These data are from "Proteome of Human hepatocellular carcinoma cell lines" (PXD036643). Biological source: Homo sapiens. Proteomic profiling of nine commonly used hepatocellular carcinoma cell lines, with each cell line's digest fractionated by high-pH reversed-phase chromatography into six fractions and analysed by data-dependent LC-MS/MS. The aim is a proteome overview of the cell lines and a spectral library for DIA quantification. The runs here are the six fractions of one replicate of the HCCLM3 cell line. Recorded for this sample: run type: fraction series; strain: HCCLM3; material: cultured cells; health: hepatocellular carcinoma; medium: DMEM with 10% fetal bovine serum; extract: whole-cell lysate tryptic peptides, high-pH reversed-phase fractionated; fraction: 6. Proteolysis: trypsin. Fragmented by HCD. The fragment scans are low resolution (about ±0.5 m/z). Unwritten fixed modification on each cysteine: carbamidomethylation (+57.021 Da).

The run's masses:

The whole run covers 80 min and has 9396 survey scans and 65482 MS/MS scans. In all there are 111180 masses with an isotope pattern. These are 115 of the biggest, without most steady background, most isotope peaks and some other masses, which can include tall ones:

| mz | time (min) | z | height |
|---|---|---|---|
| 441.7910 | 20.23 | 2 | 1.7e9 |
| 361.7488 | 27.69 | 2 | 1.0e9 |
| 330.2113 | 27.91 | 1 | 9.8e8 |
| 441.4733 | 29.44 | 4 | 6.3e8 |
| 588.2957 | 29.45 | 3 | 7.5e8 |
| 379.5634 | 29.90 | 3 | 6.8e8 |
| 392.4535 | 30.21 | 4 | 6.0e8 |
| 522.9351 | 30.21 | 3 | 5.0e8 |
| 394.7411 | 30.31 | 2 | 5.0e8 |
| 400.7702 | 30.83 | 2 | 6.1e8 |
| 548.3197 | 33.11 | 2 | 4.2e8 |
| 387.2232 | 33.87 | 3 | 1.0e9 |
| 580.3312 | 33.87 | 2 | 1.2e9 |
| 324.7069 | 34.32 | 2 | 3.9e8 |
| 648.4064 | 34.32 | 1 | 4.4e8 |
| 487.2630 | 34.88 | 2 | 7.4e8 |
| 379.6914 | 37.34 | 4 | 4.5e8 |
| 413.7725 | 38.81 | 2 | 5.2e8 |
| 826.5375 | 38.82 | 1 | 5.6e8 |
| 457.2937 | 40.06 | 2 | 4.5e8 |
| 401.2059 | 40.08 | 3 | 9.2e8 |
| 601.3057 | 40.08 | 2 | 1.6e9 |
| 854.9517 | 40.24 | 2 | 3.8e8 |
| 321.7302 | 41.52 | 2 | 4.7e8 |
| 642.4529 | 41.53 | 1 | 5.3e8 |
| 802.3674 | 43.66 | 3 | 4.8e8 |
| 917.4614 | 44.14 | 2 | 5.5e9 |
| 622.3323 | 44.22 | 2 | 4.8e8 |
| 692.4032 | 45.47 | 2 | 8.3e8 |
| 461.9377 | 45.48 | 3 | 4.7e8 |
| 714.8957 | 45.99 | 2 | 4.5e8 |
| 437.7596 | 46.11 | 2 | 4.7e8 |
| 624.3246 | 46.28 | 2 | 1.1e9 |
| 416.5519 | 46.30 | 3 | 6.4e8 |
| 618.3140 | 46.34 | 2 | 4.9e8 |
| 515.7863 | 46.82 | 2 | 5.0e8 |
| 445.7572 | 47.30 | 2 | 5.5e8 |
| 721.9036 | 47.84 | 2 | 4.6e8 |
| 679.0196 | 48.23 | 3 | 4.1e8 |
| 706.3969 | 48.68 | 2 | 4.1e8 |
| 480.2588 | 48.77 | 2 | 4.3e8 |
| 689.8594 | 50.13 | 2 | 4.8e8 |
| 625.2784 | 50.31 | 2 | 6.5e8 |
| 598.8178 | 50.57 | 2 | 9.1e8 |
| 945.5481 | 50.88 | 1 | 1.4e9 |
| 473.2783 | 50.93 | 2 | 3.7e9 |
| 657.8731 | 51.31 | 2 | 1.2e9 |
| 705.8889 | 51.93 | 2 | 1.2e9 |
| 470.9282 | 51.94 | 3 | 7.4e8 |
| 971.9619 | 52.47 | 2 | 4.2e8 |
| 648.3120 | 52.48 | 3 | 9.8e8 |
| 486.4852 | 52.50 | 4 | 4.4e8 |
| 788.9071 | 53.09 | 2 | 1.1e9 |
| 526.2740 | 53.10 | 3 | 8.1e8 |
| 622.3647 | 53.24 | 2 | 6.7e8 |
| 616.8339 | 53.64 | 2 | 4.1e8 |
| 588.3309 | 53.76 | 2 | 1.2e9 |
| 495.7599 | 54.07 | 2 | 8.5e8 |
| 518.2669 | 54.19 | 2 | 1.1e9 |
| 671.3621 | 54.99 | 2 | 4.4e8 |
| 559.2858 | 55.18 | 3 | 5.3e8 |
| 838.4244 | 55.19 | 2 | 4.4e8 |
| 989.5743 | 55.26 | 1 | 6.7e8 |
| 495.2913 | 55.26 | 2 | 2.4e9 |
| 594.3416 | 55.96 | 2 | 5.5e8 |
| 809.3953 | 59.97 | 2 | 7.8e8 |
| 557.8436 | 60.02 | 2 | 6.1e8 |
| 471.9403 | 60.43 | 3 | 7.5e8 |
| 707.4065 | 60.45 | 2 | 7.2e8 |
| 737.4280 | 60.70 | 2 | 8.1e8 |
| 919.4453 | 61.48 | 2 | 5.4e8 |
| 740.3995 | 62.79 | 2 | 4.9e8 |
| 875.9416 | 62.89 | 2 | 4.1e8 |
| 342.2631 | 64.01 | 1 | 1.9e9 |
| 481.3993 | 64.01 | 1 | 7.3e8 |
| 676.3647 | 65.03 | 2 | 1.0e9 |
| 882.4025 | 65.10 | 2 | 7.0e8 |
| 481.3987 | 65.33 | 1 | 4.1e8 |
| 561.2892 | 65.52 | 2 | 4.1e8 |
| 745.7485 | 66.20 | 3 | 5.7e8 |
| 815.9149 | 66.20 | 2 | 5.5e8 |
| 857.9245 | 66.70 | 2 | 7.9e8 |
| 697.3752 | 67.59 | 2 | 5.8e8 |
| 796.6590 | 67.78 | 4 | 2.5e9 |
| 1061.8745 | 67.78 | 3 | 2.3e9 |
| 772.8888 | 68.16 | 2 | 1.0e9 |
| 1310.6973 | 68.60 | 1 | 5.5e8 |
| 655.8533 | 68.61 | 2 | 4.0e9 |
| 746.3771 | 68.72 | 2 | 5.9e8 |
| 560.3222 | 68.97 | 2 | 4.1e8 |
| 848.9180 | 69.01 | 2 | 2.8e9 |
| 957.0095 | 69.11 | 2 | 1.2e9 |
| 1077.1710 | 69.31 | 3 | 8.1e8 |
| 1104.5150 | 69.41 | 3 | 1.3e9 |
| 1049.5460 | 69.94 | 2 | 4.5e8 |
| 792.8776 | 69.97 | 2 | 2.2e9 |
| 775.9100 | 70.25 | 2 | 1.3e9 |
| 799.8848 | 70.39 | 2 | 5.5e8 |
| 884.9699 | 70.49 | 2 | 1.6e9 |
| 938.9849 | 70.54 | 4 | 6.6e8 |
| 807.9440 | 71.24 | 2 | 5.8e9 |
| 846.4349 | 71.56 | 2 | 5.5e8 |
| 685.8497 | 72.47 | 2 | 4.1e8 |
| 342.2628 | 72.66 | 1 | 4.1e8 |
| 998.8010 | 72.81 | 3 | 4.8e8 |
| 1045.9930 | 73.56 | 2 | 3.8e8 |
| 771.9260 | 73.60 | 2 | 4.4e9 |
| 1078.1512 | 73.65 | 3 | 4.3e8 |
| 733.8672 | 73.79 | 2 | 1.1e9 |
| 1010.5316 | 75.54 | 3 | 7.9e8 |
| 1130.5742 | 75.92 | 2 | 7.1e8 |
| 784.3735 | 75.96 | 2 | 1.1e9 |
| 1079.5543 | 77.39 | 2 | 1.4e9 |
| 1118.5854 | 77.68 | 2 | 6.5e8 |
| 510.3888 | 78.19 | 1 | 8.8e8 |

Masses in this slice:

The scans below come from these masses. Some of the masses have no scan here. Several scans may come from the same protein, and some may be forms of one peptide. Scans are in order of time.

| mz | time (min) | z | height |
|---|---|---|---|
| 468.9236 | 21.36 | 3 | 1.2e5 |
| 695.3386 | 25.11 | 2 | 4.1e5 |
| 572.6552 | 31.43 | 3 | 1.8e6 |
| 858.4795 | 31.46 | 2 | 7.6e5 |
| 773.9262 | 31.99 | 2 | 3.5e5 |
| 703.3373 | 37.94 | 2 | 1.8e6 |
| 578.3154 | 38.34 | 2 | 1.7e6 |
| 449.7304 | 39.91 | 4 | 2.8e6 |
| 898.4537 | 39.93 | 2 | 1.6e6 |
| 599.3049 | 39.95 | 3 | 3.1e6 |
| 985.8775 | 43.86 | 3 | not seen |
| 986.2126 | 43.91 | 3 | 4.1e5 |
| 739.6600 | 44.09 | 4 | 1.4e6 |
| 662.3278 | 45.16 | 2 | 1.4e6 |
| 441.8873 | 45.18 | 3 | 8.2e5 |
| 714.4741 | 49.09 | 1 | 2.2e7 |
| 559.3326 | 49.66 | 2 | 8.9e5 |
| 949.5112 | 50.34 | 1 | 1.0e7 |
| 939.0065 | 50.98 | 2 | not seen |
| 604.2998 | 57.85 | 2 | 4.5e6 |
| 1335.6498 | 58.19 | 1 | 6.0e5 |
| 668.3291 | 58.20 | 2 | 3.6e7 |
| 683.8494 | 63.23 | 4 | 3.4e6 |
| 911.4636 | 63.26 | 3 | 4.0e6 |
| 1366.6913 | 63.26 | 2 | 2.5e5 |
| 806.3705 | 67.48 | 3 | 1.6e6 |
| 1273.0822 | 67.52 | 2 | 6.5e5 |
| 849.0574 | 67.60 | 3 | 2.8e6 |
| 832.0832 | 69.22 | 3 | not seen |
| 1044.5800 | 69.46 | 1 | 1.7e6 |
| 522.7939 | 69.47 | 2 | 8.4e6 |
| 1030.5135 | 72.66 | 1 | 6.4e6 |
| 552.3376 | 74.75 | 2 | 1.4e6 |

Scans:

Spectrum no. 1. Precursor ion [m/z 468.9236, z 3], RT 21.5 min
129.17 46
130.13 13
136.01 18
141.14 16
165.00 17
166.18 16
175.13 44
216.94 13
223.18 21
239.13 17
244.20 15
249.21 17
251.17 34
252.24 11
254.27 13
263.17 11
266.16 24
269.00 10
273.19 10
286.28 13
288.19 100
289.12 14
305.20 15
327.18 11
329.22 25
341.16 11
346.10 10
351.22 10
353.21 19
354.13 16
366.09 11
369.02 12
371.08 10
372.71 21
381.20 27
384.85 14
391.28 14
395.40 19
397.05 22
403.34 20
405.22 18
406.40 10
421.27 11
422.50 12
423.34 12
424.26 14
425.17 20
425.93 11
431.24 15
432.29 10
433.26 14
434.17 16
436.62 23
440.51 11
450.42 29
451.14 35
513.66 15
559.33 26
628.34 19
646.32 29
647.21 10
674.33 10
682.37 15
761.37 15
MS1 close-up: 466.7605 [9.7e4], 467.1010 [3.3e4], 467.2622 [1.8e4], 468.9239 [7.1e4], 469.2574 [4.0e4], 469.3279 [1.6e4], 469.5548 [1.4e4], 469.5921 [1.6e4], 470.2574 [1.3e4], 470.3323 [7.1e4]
Interpretation: LHKPPADSGVDLR (very high, 99%)
Peak annotations:
y1 175.13
a2 223.18
b2 251.17
y2 288.19
a3 351.22
y7++ 381.20
y3 403.34
y5 559.33
y6 or y12++ 646.32
y7 761.37

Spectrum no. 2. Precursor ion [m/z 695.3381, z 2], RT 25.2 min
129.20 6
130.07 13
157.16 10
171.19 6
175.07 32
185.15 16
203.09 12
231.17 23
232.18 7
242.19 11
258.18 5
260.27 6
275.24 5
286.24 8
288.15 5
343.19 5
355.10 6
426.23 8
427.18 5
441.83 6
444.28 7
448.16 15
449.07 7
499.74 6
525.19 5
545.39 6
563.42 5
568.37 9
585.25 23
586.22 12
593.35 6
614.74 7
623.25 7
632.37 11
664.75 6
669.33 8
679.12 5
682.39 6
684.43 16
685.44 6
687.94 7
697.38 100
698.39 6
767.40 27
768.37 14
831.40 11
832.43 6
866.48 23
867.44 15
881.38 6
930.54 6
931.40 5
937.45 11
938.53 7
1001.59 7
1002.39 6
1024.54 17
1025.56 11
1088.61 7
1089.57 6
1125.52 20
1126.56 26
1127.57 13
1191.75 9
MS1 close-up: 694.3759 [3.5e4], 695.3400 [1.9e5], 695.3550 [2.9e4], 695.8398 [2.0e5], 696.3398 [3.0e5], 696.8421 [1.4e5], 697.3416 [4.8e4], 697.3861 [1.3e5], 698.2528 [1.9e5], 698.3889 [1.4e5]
Interpretation: unknown

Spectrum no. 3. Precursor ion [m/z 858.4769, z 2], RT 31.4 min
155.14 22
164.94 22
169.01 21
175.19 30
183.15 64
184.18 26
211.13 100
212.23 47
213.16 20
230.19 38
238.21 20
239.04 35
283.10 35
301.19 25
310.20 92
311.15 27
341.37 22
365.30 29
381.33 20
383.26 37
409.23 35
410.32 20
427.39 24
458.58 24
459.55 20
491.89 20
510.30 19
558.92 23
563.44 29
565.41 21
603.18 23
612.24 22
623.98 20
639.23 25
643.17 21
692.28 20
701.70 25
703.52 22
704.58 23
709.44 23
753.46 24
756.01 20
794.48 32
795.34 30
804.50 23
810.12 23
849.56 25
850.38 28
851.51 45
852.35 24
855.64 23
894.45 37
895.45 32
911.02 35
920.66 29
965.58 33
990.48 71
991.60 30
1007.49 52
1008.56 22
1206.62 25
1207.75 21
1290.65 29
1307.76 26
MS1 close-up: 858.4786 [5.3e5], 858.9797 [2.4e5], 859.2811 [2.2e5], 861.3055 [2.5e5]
Interpretation: PLVVTAQPGSGPPRPSR (very high, 99%)
Peak annotations:
y1 175.19
a2 183.15
b2 211.13
b3 310.20
a4 381.33
b4 409.23
y8++ 427.39
b5 510.30
y5 612.24
b7-NH3 or y6-NH3 692.28
b7 or y6 709.44
y15++ 753.46
y16++ 810.12
precursor-H2O++ 849.56
b11-NH3 or y10-NH3 990.48
y10 1007.49
y10 M+1 1008.56
y12 1206.62
y12 M+1 1207.75
y13-NH3 1290.65
y13 1307.76

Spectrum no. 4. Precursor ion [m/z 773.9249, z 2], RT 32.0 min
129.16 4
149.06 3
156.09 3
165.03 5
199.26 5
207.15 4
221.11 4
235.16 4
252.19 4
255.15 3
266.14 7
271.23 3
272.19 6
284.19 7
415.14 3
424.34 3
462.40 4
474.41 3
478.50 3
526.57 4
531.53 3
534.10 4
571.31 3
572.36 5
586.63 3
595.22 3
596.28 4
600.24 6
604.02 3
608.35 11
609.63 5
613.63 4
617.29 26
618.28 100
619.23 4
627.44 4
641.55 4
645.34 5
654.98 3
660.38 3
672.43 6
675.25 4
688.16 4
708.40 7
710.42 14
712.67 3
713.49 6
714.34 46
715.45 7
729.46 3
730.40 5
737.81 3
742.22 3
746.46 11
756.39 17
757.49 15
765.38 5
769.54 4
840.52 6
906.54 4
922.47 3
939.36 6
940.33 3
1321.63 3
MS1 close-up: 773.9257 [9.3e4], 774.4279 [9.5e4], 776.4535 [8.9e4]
Interpretation: LLNHYQAVPNLHK (high, 90%)
Peak annotations:
y1-H2O 129.16
a2 199.26
y2-H2O 266.14
y2 284.19
y10++ 604.02
y5 608.35
b5 641.55
b6 769.54
b7 840.52
y8 906.54
b8-NH3 922.47
b8 939.36
b8 M+1 940.33

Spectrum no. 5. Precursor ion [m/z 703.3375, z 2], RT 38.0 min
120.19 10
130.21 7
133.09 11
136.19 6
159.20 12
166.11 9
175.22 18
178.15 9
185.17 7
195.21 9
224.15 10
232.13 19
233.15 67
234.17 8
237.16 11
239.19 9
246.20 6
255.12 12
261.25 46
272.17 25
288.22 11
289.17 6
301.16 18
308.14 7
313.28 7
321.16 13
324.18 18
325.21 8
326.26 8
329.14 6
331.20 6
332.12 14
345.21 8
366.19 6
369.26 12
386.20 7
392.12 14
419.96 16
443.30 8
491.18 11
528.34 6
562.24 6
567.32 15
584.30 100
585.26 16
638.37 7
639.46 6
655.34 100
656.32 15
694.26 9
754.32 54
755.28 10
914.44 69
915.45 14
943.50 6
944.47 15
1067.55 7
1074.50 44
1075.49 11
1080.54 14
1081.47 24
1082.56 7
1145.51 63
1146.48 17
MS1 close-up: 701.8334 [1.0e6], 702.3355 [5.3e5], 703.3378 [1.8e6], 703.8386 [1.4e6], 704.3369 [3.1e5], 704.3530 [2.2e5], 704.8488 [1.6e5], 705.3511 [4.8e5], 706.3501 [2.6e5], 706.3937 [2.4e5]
Interpretation: FLACCVAPTNPR (very high, 99%)
Peak annotations:
y1 175.22
a2 233.15
y2-NH3 255.12
b2 261.25
y2 272.17
b3 332.12
y3 386.20
y5-NH3 567.32
y5 584.30
y5 M+1 585.26
y6-NH3 638.37
y6 655.34
y6 M+1 656.32
precursor-H2O++ 694.26
y7 754.32
y7 M+1 755.28
y8 914.44
y8 M+1 915.45
y9 1074.50
y9 M+1 1075.49
y10 1145.51
y10 M+1 1146.48

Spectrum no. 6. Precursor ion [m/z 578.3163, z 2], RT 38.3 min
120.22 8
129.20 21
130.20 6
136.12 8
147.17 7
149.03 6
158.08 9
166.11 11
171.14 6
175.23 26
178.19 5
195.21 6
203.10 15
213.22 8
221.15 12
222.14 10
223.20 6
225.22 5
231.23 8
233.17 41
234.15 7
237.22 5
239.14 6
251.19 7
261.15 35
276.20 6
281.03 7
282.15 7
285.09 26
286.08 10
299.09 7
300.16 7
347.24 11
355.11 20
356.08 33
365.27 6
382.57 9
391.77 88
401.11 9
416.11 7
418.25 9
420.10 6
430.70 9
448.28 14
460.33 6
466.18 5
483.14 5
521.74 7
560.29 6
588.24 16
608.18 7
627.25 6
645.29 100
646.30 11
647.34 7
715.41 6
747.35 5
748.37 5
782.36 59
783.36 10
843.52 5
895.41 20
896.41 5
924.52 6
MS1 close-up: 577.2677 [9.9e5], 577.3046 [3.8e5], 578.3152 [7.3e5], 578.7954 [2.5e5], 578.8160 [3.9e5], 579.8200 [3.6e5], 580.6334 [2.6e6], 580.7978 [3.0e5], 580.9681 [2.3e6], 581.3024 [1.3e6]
Interpretation: LFIHGGLAGDR (very high, 99%)
Peak annotations:
y1-NH3 158.08
y1 175.23
a2 233.17
b2 261.15
y3 347.24
b3-H2O 356.08
y8++ 391.77
y4-NH3 401.11
y4 418.25
y9++ 448.28
y10++ 521.74
y6 588.24
y7-H2O 627.25
y7 645.29
y7 M+1 646.30
y8 782.36
y8 M+1 783.36
y9 895.41
y9 M+1 896.41

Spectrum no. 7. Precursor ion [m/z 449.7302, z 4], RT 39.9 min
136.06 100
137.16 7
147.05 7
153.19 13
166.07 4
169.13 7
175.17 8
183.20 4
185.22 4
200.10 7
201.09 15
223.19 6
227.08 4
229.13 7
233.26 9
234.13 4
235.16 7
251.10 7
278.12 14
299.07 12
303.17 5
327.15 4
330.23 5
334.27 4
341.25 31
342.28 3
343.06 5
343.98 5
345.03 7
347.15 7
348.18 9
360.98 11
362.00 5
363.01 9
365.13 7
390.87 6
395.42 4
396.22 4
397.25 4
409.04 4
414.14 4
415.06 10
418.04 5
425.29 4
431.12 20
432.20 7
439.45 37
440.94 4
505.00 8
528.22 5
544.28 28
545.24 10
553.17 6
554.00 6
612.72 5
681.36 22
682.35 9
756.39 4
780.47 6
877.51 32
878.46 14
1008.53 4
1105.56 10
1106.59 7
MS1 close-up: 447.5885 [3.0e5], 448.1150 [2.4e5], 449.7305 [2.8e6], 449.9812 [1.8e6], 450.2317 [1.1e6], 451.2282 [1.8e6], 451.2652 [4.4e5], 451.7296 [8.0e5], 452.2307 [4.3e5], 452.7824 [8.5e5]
Interpretation: YYNIHPMPVHLQQR (very high, 99%)
Peak annotations:
immonium Y 136.06
y1 175.17
a2 299.07
y2 303.17
b2 327.15
y5++ 341.25
y3-NH3 414.14
y10+++ 415.06
y3 431.12
y3 M+1 432.20
y7++ 439.45
y8++ 505.00
y4 544.28
y4 M+1 545.24
y5 681.36
y5 M+1 682.35
y6 780.47
y7 877.51
y7 M+1 878.46
y8 1008.53
y9 1105.56
y9 M+1 1106.59

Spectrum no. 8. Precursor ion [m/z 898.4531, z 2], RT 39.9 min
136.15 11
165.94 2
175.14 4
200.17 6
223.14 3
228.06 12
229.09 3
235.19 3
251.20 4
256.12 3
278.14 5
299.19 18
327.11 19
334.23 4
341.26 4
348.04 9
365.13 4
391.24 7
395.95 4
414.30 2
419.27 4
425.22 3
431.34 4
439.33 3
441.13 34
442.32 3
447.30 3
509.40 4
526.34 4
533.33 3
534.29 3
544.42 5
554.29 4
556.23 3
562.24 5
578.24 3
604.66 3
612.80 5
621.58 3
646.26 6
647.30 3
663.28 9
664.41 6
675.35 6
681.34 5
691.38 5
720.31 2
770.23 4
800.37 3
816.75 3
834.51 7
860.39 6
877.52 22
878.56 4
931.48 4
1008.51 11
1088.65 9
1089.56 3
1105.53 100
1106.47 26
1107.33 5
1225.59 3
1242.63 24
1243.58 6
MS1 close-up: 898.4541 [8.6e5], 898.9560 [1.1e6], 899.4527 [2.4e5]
Same neutral mass as scan 7, in a different charge state and at about the same time. The peaks in common include scan 7's y1, y3, y4, y5, y7, y7++, y8 and y9.
Interpretation: YYNIHPMPVHLQQR (very high, 99%)
Peak annotations:
y1 175.14
a2 299.19
b2 327.11
y3 431.34
y7++ 439.33
b3 441.13
b3 M+1 442.32
y4 544.42
b4 554.29
a5 663.28
y5 681.34
b5 691.38
y7-NH3 860.39
y7 877.52
y7 M+1 878.56
y8 1008.51
y9-NH3 1088.65
y9-NH3 M+1 1089.56
y9 1105.53
y9 M+1 1106.47
y10-NH3 1225.59
y10 1242.63
y10 M+1 1243.58

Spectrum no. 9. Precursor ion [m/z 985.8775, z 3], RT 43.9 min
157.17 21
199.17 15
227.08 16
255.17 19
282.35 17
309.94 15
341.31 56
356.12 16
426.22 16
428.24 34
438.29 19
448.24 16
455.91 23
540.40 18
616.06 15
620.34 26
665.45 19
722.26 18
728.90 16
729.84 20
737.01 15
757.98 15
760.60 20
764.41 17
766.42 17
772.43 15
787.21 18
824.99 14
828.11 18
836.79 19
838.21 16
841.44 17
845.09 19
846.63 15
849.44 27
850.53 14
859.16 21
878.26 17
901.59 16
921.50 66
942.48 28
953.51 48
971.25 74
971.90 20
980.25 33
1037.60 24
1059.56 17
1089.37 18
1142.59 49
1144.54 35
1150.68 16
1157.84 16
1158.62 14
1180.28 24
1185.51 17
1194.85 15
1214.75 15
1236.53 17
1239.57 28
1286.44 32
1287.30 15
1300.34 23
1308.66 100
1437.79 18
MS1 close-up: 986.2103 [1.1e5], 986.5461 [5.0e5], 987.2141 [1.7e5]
Interpretation: ALRPPHGPPRPGALTPTPSLSSQALPSPR (high, 90%)
Peak annotations:
a2 or y1-H2O 157.17
y2-NH3 255.17
b3 341.31
y8++ 428.24
b4 438.29
b10++ 540.40
y12++ 620.34
b17++ 859.16
y9 942.48
precursor-H2O+++ 980.25
y10-H2O 1037.60
y11 1142.59
y12 1239.57
y26++ 1308.66
y14 1437.79

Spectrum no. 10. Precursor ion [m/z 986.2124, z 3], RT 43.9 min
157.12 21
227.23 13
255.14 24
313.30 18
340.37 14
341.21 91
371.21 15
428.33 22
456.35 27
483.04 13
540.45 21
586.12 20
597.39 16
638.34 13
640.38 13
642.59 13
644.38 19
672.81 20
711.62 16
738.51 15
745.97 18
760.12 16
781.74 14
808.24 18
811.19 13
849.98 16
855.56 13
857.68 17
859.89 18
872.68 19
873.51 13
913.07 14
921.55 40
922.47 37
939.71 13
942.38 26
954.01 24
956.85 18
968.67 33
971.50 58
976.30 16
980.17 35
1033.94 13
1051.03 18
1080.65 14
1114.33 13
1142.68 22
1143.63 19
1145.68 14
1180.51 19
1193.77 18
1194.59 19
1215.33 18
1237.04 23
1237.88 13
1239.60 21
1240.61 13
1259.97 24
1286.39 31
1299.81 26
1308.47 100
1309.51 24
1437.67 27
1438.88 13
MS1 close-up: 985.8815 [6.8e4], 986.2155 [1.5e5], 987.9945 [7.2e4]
Interpretation: ALRPPHGPPRPGALTPTPSLSSQALPSPR as its M+1 isotope (very high, 99%)
Peak annotations:
a2 or y1-H2O 157.12
y2-NH3 255.14
a3 313.30
b3 341.21
y8++ 428.33
y4 456.35
b10++ 540.45
y6 640.38
b15++ 760.12
b17-H2O++ 849.98
y8 855.56
y26+++ 872.68
y9 942.38
precursor-H2O+++ 980.17
b21++ 1051.03
y22++ 1114.33
y11 or y23++ 1142.68
b24++ 1194.59
y12 1239.60
y12 M+1 1240.61
y25++ 1259.97
y26++ 1308.47
y14 1437.67

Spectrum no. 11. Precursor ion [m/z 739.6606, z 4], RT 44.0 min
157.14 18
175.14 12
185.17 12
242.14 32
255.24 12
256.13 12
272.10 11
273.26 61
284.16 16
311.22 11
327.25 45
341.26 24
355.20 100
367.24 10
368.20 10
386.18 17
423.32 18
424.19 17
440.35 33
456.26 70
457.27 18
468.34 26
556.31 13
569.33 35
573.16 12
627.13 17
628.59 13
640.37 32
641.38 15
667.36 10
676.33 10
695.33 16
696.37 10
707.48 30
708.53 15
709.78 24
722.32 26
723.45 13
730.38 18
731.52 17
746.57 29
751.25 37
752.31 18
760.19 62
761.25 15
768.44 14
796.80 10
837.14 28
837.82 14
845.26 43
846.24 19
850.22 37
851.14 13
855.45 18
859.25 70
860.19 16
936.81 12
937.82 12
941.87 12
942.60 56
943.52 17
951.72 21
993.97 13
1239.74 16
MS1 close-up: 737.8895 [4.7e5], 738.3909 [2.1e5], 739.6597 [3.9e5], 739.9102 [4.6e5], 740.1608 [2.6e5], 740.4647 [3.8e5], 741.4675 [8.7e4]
Same neutral mass as scan 9, at another charge and at about the same time. Recurring here: scan 9's b3, b17++, y9 and y12.
Interpretation: ALRPPHGPPRPGALTPTPSLSSQALPSPR (high, 90%)
Peak annotations:
a2 or y1-H2O 157.14
y1 175.14
b2 185.17
y2 272.10
b3 341.26
y4 456.26
y4 M+1 457.27
y5 569.33
y6 640.37
y6 M+1 641.38
b22+++ 730.38
b15++ 760.19
y7 768.44
b17-H2O++ 850.22
y8 855.45
b17++ 859.25
y9 942.60
y9 M+1 943.52
y12 1239.74

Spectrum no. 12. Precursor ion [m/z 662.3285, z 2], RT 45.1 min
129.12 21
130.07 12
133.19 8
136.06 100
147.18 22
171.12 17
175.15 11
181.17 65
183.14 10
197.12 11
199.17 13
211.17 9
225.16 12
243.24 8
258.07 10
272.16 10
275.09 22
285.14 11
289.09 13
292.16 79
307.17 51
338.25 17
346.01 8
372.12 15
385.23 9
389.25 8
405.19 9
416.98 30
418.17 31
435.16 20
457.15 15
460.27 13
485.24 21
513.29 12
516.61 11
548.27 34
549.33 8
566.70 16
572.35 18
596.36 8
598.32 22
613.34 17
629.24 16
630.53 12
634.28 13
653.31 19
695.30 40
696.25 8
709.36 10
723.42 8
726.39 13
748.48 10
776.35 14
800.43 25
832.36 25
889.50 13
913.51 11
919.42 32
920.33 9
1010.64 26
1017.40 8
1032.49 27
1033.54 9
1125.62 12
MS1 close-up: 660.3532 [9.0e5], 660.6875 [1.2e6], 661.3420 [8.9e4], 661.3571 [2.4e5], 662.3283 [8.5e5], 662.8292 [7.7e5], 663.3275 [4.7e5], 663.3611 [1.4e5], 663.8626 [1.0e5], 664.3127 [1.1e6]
Interpretation: YQLSHFLQCK (very high, 99%)
Peak annotations:
y1-H2O 129.12
y1 147.18
b2-NH3 275.09
y2-H2O 289.09
b2 292.16
y2 307.17
b3 405.19
y3-NH3 418.17
y3 435.16
y7++ 460.27
y4 548.27
y4 M+1 549.33
b5 629.24
precursor-H2O++ 653.31
y5 695.30
y5 M+1 696.25
b6 776.35
y6 832.36
b7 889.50
y7 919.42
y7 M+1 920.33
b8 1017.40
y8 1032.49
y8 M+1 1033.54

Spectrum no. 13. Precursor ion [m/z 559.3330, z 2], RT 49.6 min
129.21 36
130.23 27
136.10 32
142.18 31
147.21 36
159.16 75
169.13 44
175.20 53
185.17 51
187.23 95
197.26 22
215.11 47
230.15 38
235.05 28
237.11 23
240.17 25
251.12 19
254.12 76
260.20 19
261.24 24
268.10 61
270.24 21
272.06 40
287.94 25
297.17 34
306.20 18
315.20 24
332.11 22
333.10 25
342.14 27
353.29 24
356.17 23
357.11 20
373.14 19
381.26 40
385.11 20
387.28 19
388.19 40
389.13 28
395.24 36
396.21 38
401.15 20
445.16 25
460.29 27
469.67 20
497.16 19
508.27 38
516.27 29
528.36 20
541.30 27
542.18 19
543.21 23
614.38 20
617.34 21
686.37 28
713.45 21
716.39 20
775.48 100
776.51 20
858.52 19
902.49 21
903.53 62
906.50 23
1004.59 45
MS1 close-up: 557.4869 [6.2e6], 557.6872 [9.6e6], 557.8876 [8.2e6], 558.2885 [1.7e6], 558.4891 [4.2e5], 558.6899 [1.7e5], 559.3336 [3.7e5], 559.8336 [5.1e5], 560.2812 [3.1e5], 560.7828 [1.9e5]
Interpretation: ITGAPAVIFTK (very high, 99%)
Peak annotations:
y1 147.21
a2 187.23
b2 215.11
b3-H2O 254.12
b3 272.06
a4 315.20
y7++ 388.19
y3 395.24
y4 508.27
y7 775.48
y7 M+1 776.51
y9 903.53
y10 1004.59

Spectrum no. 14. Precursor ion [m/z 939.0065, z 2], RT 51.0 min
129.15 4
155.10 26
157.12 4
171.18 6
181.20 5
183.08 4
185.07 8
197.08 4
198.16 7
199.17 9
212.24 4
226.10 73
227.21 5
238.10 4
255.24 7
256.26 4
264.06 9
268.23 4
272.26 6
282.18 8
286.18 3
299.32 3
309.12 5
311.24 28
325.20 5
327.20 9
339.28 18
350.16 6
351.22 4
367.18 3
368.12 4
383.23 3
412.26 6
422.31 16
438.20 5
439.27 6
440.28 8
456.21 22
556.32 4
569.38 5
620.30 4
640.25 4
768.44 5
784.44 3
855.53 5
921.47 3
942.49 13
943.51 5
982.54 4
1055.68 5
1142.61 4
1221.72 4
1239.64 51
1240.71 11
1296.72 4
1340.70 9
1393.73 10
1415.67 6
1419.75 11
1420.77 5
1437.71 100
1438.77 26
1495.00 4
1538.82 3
Against scan 9, the neutral mass is about 1078.61 Da lighter. Recurring here: scan 9's y9, y11, y12 and y14.
Interpretation: PGALTPTPSLSSQALPSPR (very high, 99%)
Peak annotations:
b2 155.10
y1-H2O 157.12
a3 198.16
b3 226.10
y2 272.26
a4 311.24
b4 339.28
a5 412.26
b5-H2O 422.31
y4-H2O 438.20
y4-NH3 439.27
b5 440.28
y4 456.21
y5 569.38
y6 640.25
y7 768.44
y8 855.53
y9 942.49
y9 M+1 943.51
y10 1055.68
y11 1142.61
y12-H2O 1221.72
y12 1239.64
y12 M+1 1240.71
y13 1340.70
a15 1393.73
y14-H2O 1419.75
y14 1437.71
y14 M+1 1438.77
y15 1538.82

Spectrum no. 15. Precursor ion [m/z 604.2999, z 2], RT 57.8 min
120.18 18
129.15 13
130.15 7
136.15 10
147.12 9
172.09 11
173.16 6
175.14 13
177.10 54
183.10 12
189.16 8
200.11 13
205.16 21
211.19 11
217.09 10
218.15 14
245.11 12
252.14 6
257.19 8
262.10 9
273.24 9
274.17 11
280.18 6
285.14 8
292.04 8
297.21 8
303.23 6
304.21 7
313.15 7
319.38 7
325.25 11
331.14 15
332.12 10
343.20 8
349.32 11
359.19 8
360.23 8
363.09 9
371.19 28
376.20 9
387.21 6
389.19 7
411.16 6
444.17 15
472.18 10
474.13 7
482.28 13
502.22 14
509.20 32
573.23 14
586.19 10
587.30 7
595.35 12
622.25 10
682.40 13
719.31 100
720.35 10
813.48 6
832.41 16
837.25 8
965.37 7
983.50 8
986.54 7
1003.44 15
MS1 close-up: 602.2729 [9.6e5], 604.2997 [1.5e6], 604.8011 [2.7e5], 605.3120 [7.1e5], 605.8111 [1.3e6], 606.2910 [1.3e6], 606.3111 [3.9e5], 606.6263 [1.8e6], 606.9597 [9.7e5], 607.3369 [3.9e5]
Interpretation: GFGNLPICMAK (very high, 99%)
Peak annotations:
immonium F 120.18
y1-H2O 129.15
y1 147.12
a2 177.10
y2-H2O 200.11
b2 205.16
y2 218.15
b3 262.10
y3-H2O 331.14
b4-NH3 359.19
y6++ 360.23
b4 376.20
b5-NH3 472.18
y9++ 502.22
y4 509.20
b6 586.19
precursor-H2O++ 595.35
y5 622.25
b7-NH3 682.40
y6 719.31
y6 M+1 720.35
y7 832.41
y9-NH3 986.54
y9 1003.44

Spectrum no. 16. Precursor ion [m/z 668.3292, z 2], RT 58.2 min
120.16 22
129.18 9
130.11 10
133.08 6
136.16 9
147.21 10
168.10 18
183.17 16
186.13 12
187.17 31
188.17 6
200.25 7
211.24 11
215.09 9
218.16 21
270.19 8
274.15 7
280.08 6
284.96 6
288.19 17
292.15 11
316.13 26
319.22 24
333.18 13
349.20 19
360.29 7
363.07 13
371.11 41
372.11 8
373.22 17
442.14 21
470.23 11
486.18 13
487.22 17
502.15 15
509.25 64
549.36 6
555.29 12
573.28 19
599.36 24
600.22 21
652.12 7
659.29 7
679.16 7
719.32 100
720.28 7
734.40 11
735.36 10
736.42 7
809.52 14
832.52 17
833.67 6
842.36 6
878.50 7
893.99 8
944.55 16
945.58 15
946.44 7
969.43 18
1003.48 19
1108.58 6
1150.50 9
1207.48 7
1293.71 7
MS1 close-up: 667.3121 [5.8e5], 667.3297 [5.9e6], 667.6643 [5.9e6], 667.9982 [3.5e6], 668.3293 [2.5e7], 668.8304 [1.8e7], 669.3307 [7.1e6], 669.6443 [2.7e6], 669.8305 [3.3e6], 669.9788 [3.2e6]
Relative to scan 15, the neutral mass is about 128.06 Da heavier. Shared peaks include scan 15's y1, y2, y4, y6, y6++, y7 and y9. Moved by the same mass: that scan's b2 to 333.18 (b3 here).
Interpretation: QGFGNLPICMAK (very high, 99%)
Peak annotations:
immonium F 120.16
y1-H2O 129.18
y1-NH3 130.11
y1 147.21
b2-H2O 168.10
b2 186.13
y2-H2O 200.25
y2 218.16
b3-NH3 316.13
b3 333.18
y3 349.20
y6++ 360.29
b4-NH3 373.22
b5-H2O 486.18
b5-NH3 487.22
y4 509.25
b6-H2O 599.36
precursor-H2O++ 659.29
y6 719.32
y6 M+1 720.28
b8-H2O 809.52
y7 832.52
y7 M+1 833.67
b9-H2O 969.43
y9 1003.48
y10 1150.50
y11 1207.48

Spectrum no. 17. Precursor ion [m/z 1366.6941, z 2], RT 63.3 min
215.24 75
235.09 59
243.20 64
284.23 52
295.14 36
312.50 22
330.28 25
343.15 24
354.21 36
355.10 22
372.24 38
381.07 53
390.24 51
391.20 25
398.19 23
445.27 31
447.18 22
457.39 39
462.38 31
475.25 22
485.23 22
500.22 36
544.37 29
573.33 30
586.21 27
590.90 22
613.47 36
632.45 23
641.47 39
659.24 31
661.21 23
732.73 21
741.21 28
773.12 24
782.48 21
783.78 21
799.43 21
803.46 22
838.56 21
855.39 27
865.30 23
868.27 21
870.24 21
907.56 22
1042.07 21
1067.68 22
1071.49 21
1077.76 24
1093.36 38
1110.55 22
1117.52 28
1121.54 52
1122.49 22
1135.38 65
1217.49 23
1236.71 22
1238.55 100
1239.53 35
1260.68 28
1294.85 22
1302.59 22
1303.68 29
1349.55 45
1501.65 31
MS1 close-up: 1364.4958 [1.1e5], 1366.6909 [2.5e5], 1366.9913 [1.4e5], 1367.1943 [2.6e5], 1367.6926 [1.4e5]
Interpretation: EIFISNITQANPGIVTCLENHPHK (high, 90%)
Peak annotations:
a2 215.24
b2 243.20
y2 284.23
b3-H2O 372.24
y3 381.07
b3 390.24
a4 475.25
b4-H2O 485.23
y4-H2O 500.22
y5 632.45
b7-H2O 799.43
b10 1117.52
y9 1135.38
y10-NH3 1217.49
y22-H2O++ 1236.71
y13 1501.65

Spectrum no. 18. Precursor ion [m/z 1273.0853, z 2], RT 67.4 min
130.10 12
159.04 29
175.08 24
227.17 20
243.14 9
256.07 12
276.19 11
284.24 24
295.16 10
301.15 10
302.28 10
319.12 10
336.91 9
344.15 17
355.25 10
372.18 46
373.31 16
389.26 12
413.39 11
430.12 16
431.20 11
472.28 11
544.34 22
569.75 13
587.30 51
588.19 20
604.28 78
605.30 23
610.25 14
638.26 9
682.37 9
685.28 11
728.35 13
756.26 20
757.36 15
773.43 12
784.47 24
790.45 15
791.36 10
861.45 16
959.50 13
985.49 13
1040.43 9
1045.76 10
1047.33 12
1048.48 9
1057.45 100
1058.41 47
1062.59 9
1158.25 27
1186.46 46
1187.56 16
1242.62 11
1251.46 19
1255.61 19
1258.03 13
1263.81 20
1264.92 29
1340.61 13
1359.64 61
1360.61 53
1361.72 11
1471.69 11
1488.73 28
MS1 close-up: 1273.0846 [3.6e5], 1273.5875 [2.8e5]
Interpretation: GASRPWEGTDEPGSAWAWPGFQR (very high, 99%)
Peak annotations:
immonium W 159.04
y1 175.08
a4 344.15
b4-NH3 355.25
b4 372.18
b4 M+1 373.31
y5-NH3 587.30
y5-NH3 M+1 588.19
y5 604.28
y5 M+1 605.30
b6-NH3 638.26
a7 756.26
y6-NH3 773.43
b7 784.47
y6 790.45
y6 M+1 791.36
y7 861.45
b10-NH3 1040.43
b10 1057.45
b10 M+1 1058.41
b11 1186.46
b13 1340.61
y12 1359.64
y12 M+1 1360.61
y13-NH3 1471.69
y13 1488.73

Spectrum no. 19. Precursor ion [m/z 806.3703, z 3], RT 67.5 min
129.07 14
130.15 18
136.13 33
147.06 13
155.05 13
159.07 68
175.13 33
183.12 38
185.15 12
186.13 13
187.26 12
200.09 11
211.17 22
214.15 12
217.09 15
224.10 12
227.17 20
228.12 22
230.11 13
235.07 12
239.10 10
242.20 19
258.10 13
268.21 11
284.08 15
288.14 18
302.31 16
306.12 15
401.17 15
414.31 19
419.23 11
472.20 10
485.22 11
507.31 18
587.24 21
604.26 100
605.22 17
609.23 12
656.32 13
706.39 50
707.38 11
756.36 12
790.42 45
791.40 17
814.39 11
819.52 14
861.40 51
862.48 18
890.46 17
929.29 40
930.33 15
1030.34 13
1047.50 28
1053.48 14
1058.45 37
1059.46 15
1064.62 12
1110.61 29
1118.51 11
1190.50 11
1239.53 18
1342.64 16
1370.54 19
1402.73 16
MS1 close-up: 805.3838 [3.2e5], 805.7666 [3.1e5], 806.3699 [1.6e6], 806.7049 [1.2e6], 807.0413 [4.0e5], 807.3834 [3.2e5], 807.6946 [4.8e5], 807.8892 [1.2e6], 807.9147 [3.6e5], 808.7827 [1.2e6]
Compared with scan 18, the neutral mass is about 128.07 Da lighter. Shared peaks include scan 18's y1, y5, y6 and y7. Moved by the same mass: that scan's b7 to 656.32 (b5 here), b10 to 929.29 (b8 here), b11 to 1058.45 (b9 here).
Interpretation: SRPWEGTDEPGSAWAWPGFQR (very high, 99%)
Peak annotations:
immonium W 159.07
y1 175.13
b2-NH3 227.17
y4 507.31
y5-NH3 587.24
y5 604.26
y5 M+1 605.22
b5 656.32
y6 790.42
y6 M+1 791.40
b7 or b15++ 814.39
y7 861.40
y7 M+1 862.48
b8 929.29
b8 M+1 930.33
y8 1047.50
b9 1058.45
b9 M+1 1059.46
y9 1118.51
y12-NH3 1342.64
b13 1370.54

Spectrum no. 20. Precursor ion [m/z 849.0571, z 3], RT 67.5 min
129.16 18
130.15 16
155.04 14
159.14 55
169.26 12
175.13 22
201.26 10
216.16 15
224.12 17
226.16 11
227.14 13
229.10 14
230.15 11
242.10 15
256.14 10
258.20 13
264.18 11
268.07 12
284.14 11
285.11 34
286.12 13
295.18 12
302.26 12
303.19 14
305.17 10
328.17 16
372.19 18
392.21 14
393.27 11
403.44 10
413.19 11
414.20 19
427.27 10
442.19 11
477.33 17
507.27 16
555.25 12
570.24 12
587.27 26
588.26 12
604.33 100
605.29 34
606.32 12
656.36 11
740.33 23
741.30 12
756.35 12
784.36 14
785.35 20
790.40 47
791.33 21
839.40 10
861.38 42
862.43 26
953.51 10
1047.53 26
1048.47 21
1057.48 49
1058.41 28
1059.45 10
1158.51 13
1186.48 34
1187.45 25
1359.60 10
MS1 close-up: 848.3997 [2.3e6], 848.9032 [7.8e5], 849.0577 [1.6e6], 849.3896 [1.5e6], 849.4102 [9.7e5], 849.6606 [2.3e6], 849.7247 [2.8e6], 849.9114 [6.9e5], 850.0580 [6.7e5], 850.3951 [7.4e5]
Same neutral mass as scan 18, at another charge and at about the same time. The peaks in common include scan 18's b7, b10, b11, y1, y5, y6, y7 and y12.
Interpretation: GASRPWEGTDEPGSAWAWPGFQR (very high, 99%)
Peak annotations:
b2 129.16
immonium W 159.14
y1 175.13
b3 216.16
y2-H2O 285.11
y2 303.19
b6++ 328.17
b4 372.19
y4 507.27
y5-NH3 587.27
y5-NH3 M+1 588.26
y5 604.33
y5 M+1 605.29
a7 756.35
b7 784.36
y6 790.40
y6 M+1 791.33
y7 861.38
y7 M+1 862.43
y8 1047.53
b10 1057.48
b10 M+1 1058.41
b11 1186.48
b11 M+1 1187.45
y12 1359.60

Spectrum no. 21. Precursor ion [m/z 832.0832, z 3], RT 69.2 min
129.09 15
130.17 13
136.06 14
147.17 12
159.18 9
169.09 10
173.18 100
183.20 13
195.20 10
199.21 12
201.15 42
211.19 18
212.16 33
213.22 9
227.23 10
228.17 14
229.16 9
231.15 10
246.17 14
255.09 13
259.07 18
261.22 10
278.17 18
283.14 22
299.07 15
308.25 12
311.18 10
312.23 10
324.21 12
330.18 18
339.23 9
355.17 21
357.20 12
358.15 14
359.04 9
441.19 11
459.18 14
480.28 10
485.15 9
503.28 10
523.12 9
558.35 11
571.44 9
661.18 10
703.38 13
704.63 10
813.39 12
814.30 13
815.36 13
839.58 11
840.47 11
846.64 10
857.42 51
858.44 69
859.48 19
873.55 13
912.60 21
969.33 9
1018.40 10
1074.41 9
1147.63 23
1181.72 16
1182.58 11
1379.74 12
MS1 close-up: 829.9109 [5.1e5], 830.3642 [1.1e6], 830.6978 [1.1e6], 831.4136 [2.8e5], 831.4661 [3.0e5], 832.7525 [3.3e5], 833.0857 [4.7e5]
Interpretation: TVEEVLGHFGVNESTGLSLEQVK and a sodium ion in place of a proton (+21.982 Da), position not fixed by the fragments (high, 90%)
Peak annotations:
y1-H2O 129.09
y1 147.17
a2 173.18
b2-H2O 183.20
b2 201.15
y2-H2O 228.17
y2 246.17
b3 330.18
y3-NH3 357.20
b4-H2O 441.19
b4 459.18
y4 503.28
b5 558.35
y6 703.38
y8 873.55
y17++ 912.60
y18++ 969.33
y19++ 1018.40
y21++ 1147.63

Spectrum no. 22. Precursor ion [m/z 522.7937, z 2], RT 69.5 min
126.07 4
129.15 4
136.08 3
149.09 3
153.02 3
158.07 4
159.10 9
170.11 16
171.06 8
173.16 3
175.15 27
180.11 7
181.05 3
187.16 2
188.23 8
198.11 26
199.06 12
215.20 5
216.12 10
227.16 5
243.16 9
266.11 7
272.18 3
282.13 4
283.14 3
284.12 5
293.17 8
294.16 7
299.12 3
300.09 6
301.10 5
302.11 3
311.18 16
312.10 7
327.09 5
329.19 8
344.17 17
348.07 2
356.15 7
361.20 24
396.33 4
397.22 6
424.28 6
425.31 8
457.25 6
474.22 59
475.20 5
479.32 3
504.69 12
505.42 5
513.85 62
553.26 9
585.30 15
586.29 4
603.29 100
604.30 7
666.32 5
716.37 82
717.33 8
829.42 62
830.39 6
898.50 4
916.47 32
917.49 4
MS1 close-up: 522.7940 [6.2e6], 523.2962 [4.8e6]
Interpretation: QSLLELWR (very high, 99%)
Peak annotations:
y1-NH3 158.07
immonium W 159.10
y1 175.15
b2-H2O 198.11
b2 216.12
b3-H2O 311.18
b3 329.19
y2-NH3 344.17
y2 361.20
b4-H2O 424.28
y3-NH3 457.25
y3 474.22
y3 M+1 475.20
precursor-H2O++ 513.85
b5-H2O 553.26
y4-H2O 585.30
y4 603.29
y4 M+1 604.30
b6-H2O 666.32
y5 716.37
y5 M+1 717.33
y6 829.42
y6 M+1 830.39
y7-H2O 898.50
y7 916.47
y7 M+1 917.49

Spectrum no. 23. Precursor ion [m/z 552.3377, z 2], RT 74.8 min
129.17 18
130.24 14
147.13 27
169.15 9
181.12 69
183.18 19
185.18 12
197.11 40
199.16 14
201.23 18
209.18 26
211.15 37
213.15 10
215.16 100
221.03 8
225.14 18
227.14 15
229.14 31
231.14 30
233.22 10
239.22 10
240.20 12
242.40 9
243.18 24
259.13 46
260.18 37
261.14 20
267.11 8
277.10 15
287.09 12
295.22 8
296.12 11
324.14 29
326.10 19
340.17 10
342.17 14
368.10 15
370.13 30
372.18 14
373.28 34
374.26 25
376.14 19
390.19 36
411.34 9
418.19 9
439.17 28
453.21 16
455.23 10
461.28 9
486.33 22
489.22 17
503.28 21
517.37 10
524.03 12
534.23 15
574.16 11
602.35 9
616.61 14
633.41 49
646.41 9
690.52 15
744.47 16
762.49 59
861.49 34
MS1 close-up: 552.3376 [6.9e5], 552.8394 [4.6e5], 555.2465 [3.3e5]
Interpretation: ELVEFLLLK (very high, 99%)
Peak annotations:
y1 147.13
a2 215.16
b2-H2O 225.14
b2 or y2-NH3 243.18
b3-H2O 324.14
b3 342.17
y3 373.28
b4-H2O 453.21
y4 486.33
y5 633.41
y6-H2O 744.47
y6 762.49
y7 861.49

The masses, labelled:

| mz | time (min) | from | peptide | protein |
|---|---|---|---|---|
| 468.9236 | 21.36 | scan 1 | LHKPPADSGVDLR | SLC16A3 |
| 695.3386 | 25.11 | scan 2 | unknown | - |
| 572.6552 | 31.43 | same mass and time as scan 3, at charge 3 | PLVVTAQPGSGPPRPSR | SLC16A3 |
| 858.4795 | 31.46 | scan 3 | PLVVTAQPGSGPPRPSR | SLC16A3 |
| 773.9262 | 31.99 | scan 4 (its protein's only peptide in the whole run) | LLNHYQAVPNLHK | EXTL2 (rests on one peptide) |
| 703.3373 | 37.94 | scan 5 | FLACCVAPTNPR | MCM6 |
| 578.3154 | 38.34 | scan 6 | LFIHGGLAGDR | RABEPK |
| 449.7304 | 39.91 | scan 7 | YYNIHPMPVHLQQR | H6PD |
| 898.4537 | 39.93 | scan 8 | YYNIHPMPVHLQQR | H6PD |
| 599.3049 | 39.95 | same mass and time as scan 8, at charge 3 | YYNIHPMPVHLQQR | H6PD |
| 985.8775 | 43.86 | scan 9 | ALRPPHGPPRPGALTPTPSLSSQALPSPR | ESAM |
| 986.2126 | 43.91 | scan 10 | ALRPPHGPPRPGALTPTPSLSSQALPSPR as its M+1 isotope | ESAM |
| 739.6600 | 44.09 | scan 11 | ALRPPHGPPRPGALTPTPSLSSQALPSPR | ESAM |
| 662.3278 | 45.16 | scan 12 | YQLSHFLQCK | ATP2A2 |
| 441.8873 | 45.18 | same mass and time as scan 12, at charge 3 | YQLSHFLQCK | ATP2A2 |
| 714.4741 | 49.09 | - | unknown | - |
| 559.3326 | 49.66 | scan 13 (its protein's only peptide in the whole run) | ITGAPAVIFTK | VPS13B (rests on one peptide) |
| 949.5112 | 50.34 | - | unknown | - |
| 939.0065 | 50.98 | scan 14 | PGALTPTPSLSSQALPSPR | ESAM |
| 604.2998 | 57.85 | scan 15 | GFGNLPICMAK | MTHFD1 (or a close relative) |
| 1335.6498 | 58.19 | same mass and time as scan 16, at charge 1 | QGFGNLPICMAK | MTHFD1 (or a close relative) |
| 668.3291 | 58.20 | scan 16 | QGFGNLPICMAK | MTHFD1 (or a close relative) |
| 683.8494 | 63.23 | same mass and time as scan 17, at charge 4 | EIFISNITQANPGIVTCLENHPHK | UBA6 |
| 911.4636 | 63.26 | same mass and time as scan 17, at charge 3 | EIFISNITQANPGIVTCLENHPHK | UBA6 |
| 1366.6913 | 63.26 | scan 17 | EIFISNITQANPGIVTCLENHPHK | UBA6 |
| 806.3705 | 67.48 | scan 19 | SRPWEGTDEPGSAWAWPGFQR | TOR3A |
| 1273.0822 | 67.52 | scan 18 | GASRPWEGTDEPGSAWAWPGFQR | TOR3A |
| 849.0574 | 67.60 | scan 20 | GASRPWEGTDEPGSAWAWPGFQR | TOR3A |
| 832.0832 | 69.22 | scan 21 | TVEEVLGHFGVNESTGLSLEQVK with a sodium ion in place of a proton (+21.982 Da) (unlocalised) | ATP2A2 |
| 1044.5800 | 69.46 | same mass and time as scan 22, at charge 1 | QSLLELWR | DHX30 |
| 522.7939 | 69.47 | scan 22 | QSLLELWR | DHX30 |
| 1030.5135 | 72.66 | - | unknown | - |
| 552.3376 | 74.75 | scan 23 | ELVEFLLLK | MAGEC2 |

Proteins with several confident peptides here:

- Scans 1 and 3: 2 peptides of Monocarboxylate transporter 4 (SLC16A3, O15427). These scans cover residues 199-215 and 429-441 of its 465 residues.
- Scans 9, 10, 11 and 14: 2 peptides of Endothelial cell-selective adhesion molecule (ESAM, Q96AP7). These scans cover residues 318-346 of its 390 residues.
- Scans 12 and 21: 2 peptides of Sarcoplasmic/endoplasmic reticulum calcium ATPase 2 (ATP2A2, P16615). These scans cover residues 8-30 and 867-876 of its 1042 residues.
- Scans 15 and 16: 2 peptides of C-1-tetrahydrofolate synthase, cytoplasmic (MTHFD1, P11586). These scans cover residues 855-866 of its 935 residues. Each could also come from a close relative.
- Scans 18, 19 and 20: 2 peptides of Torsin-3A (TOR3A, Q9H497). These scans cover residues 25-47 of its 397 residues.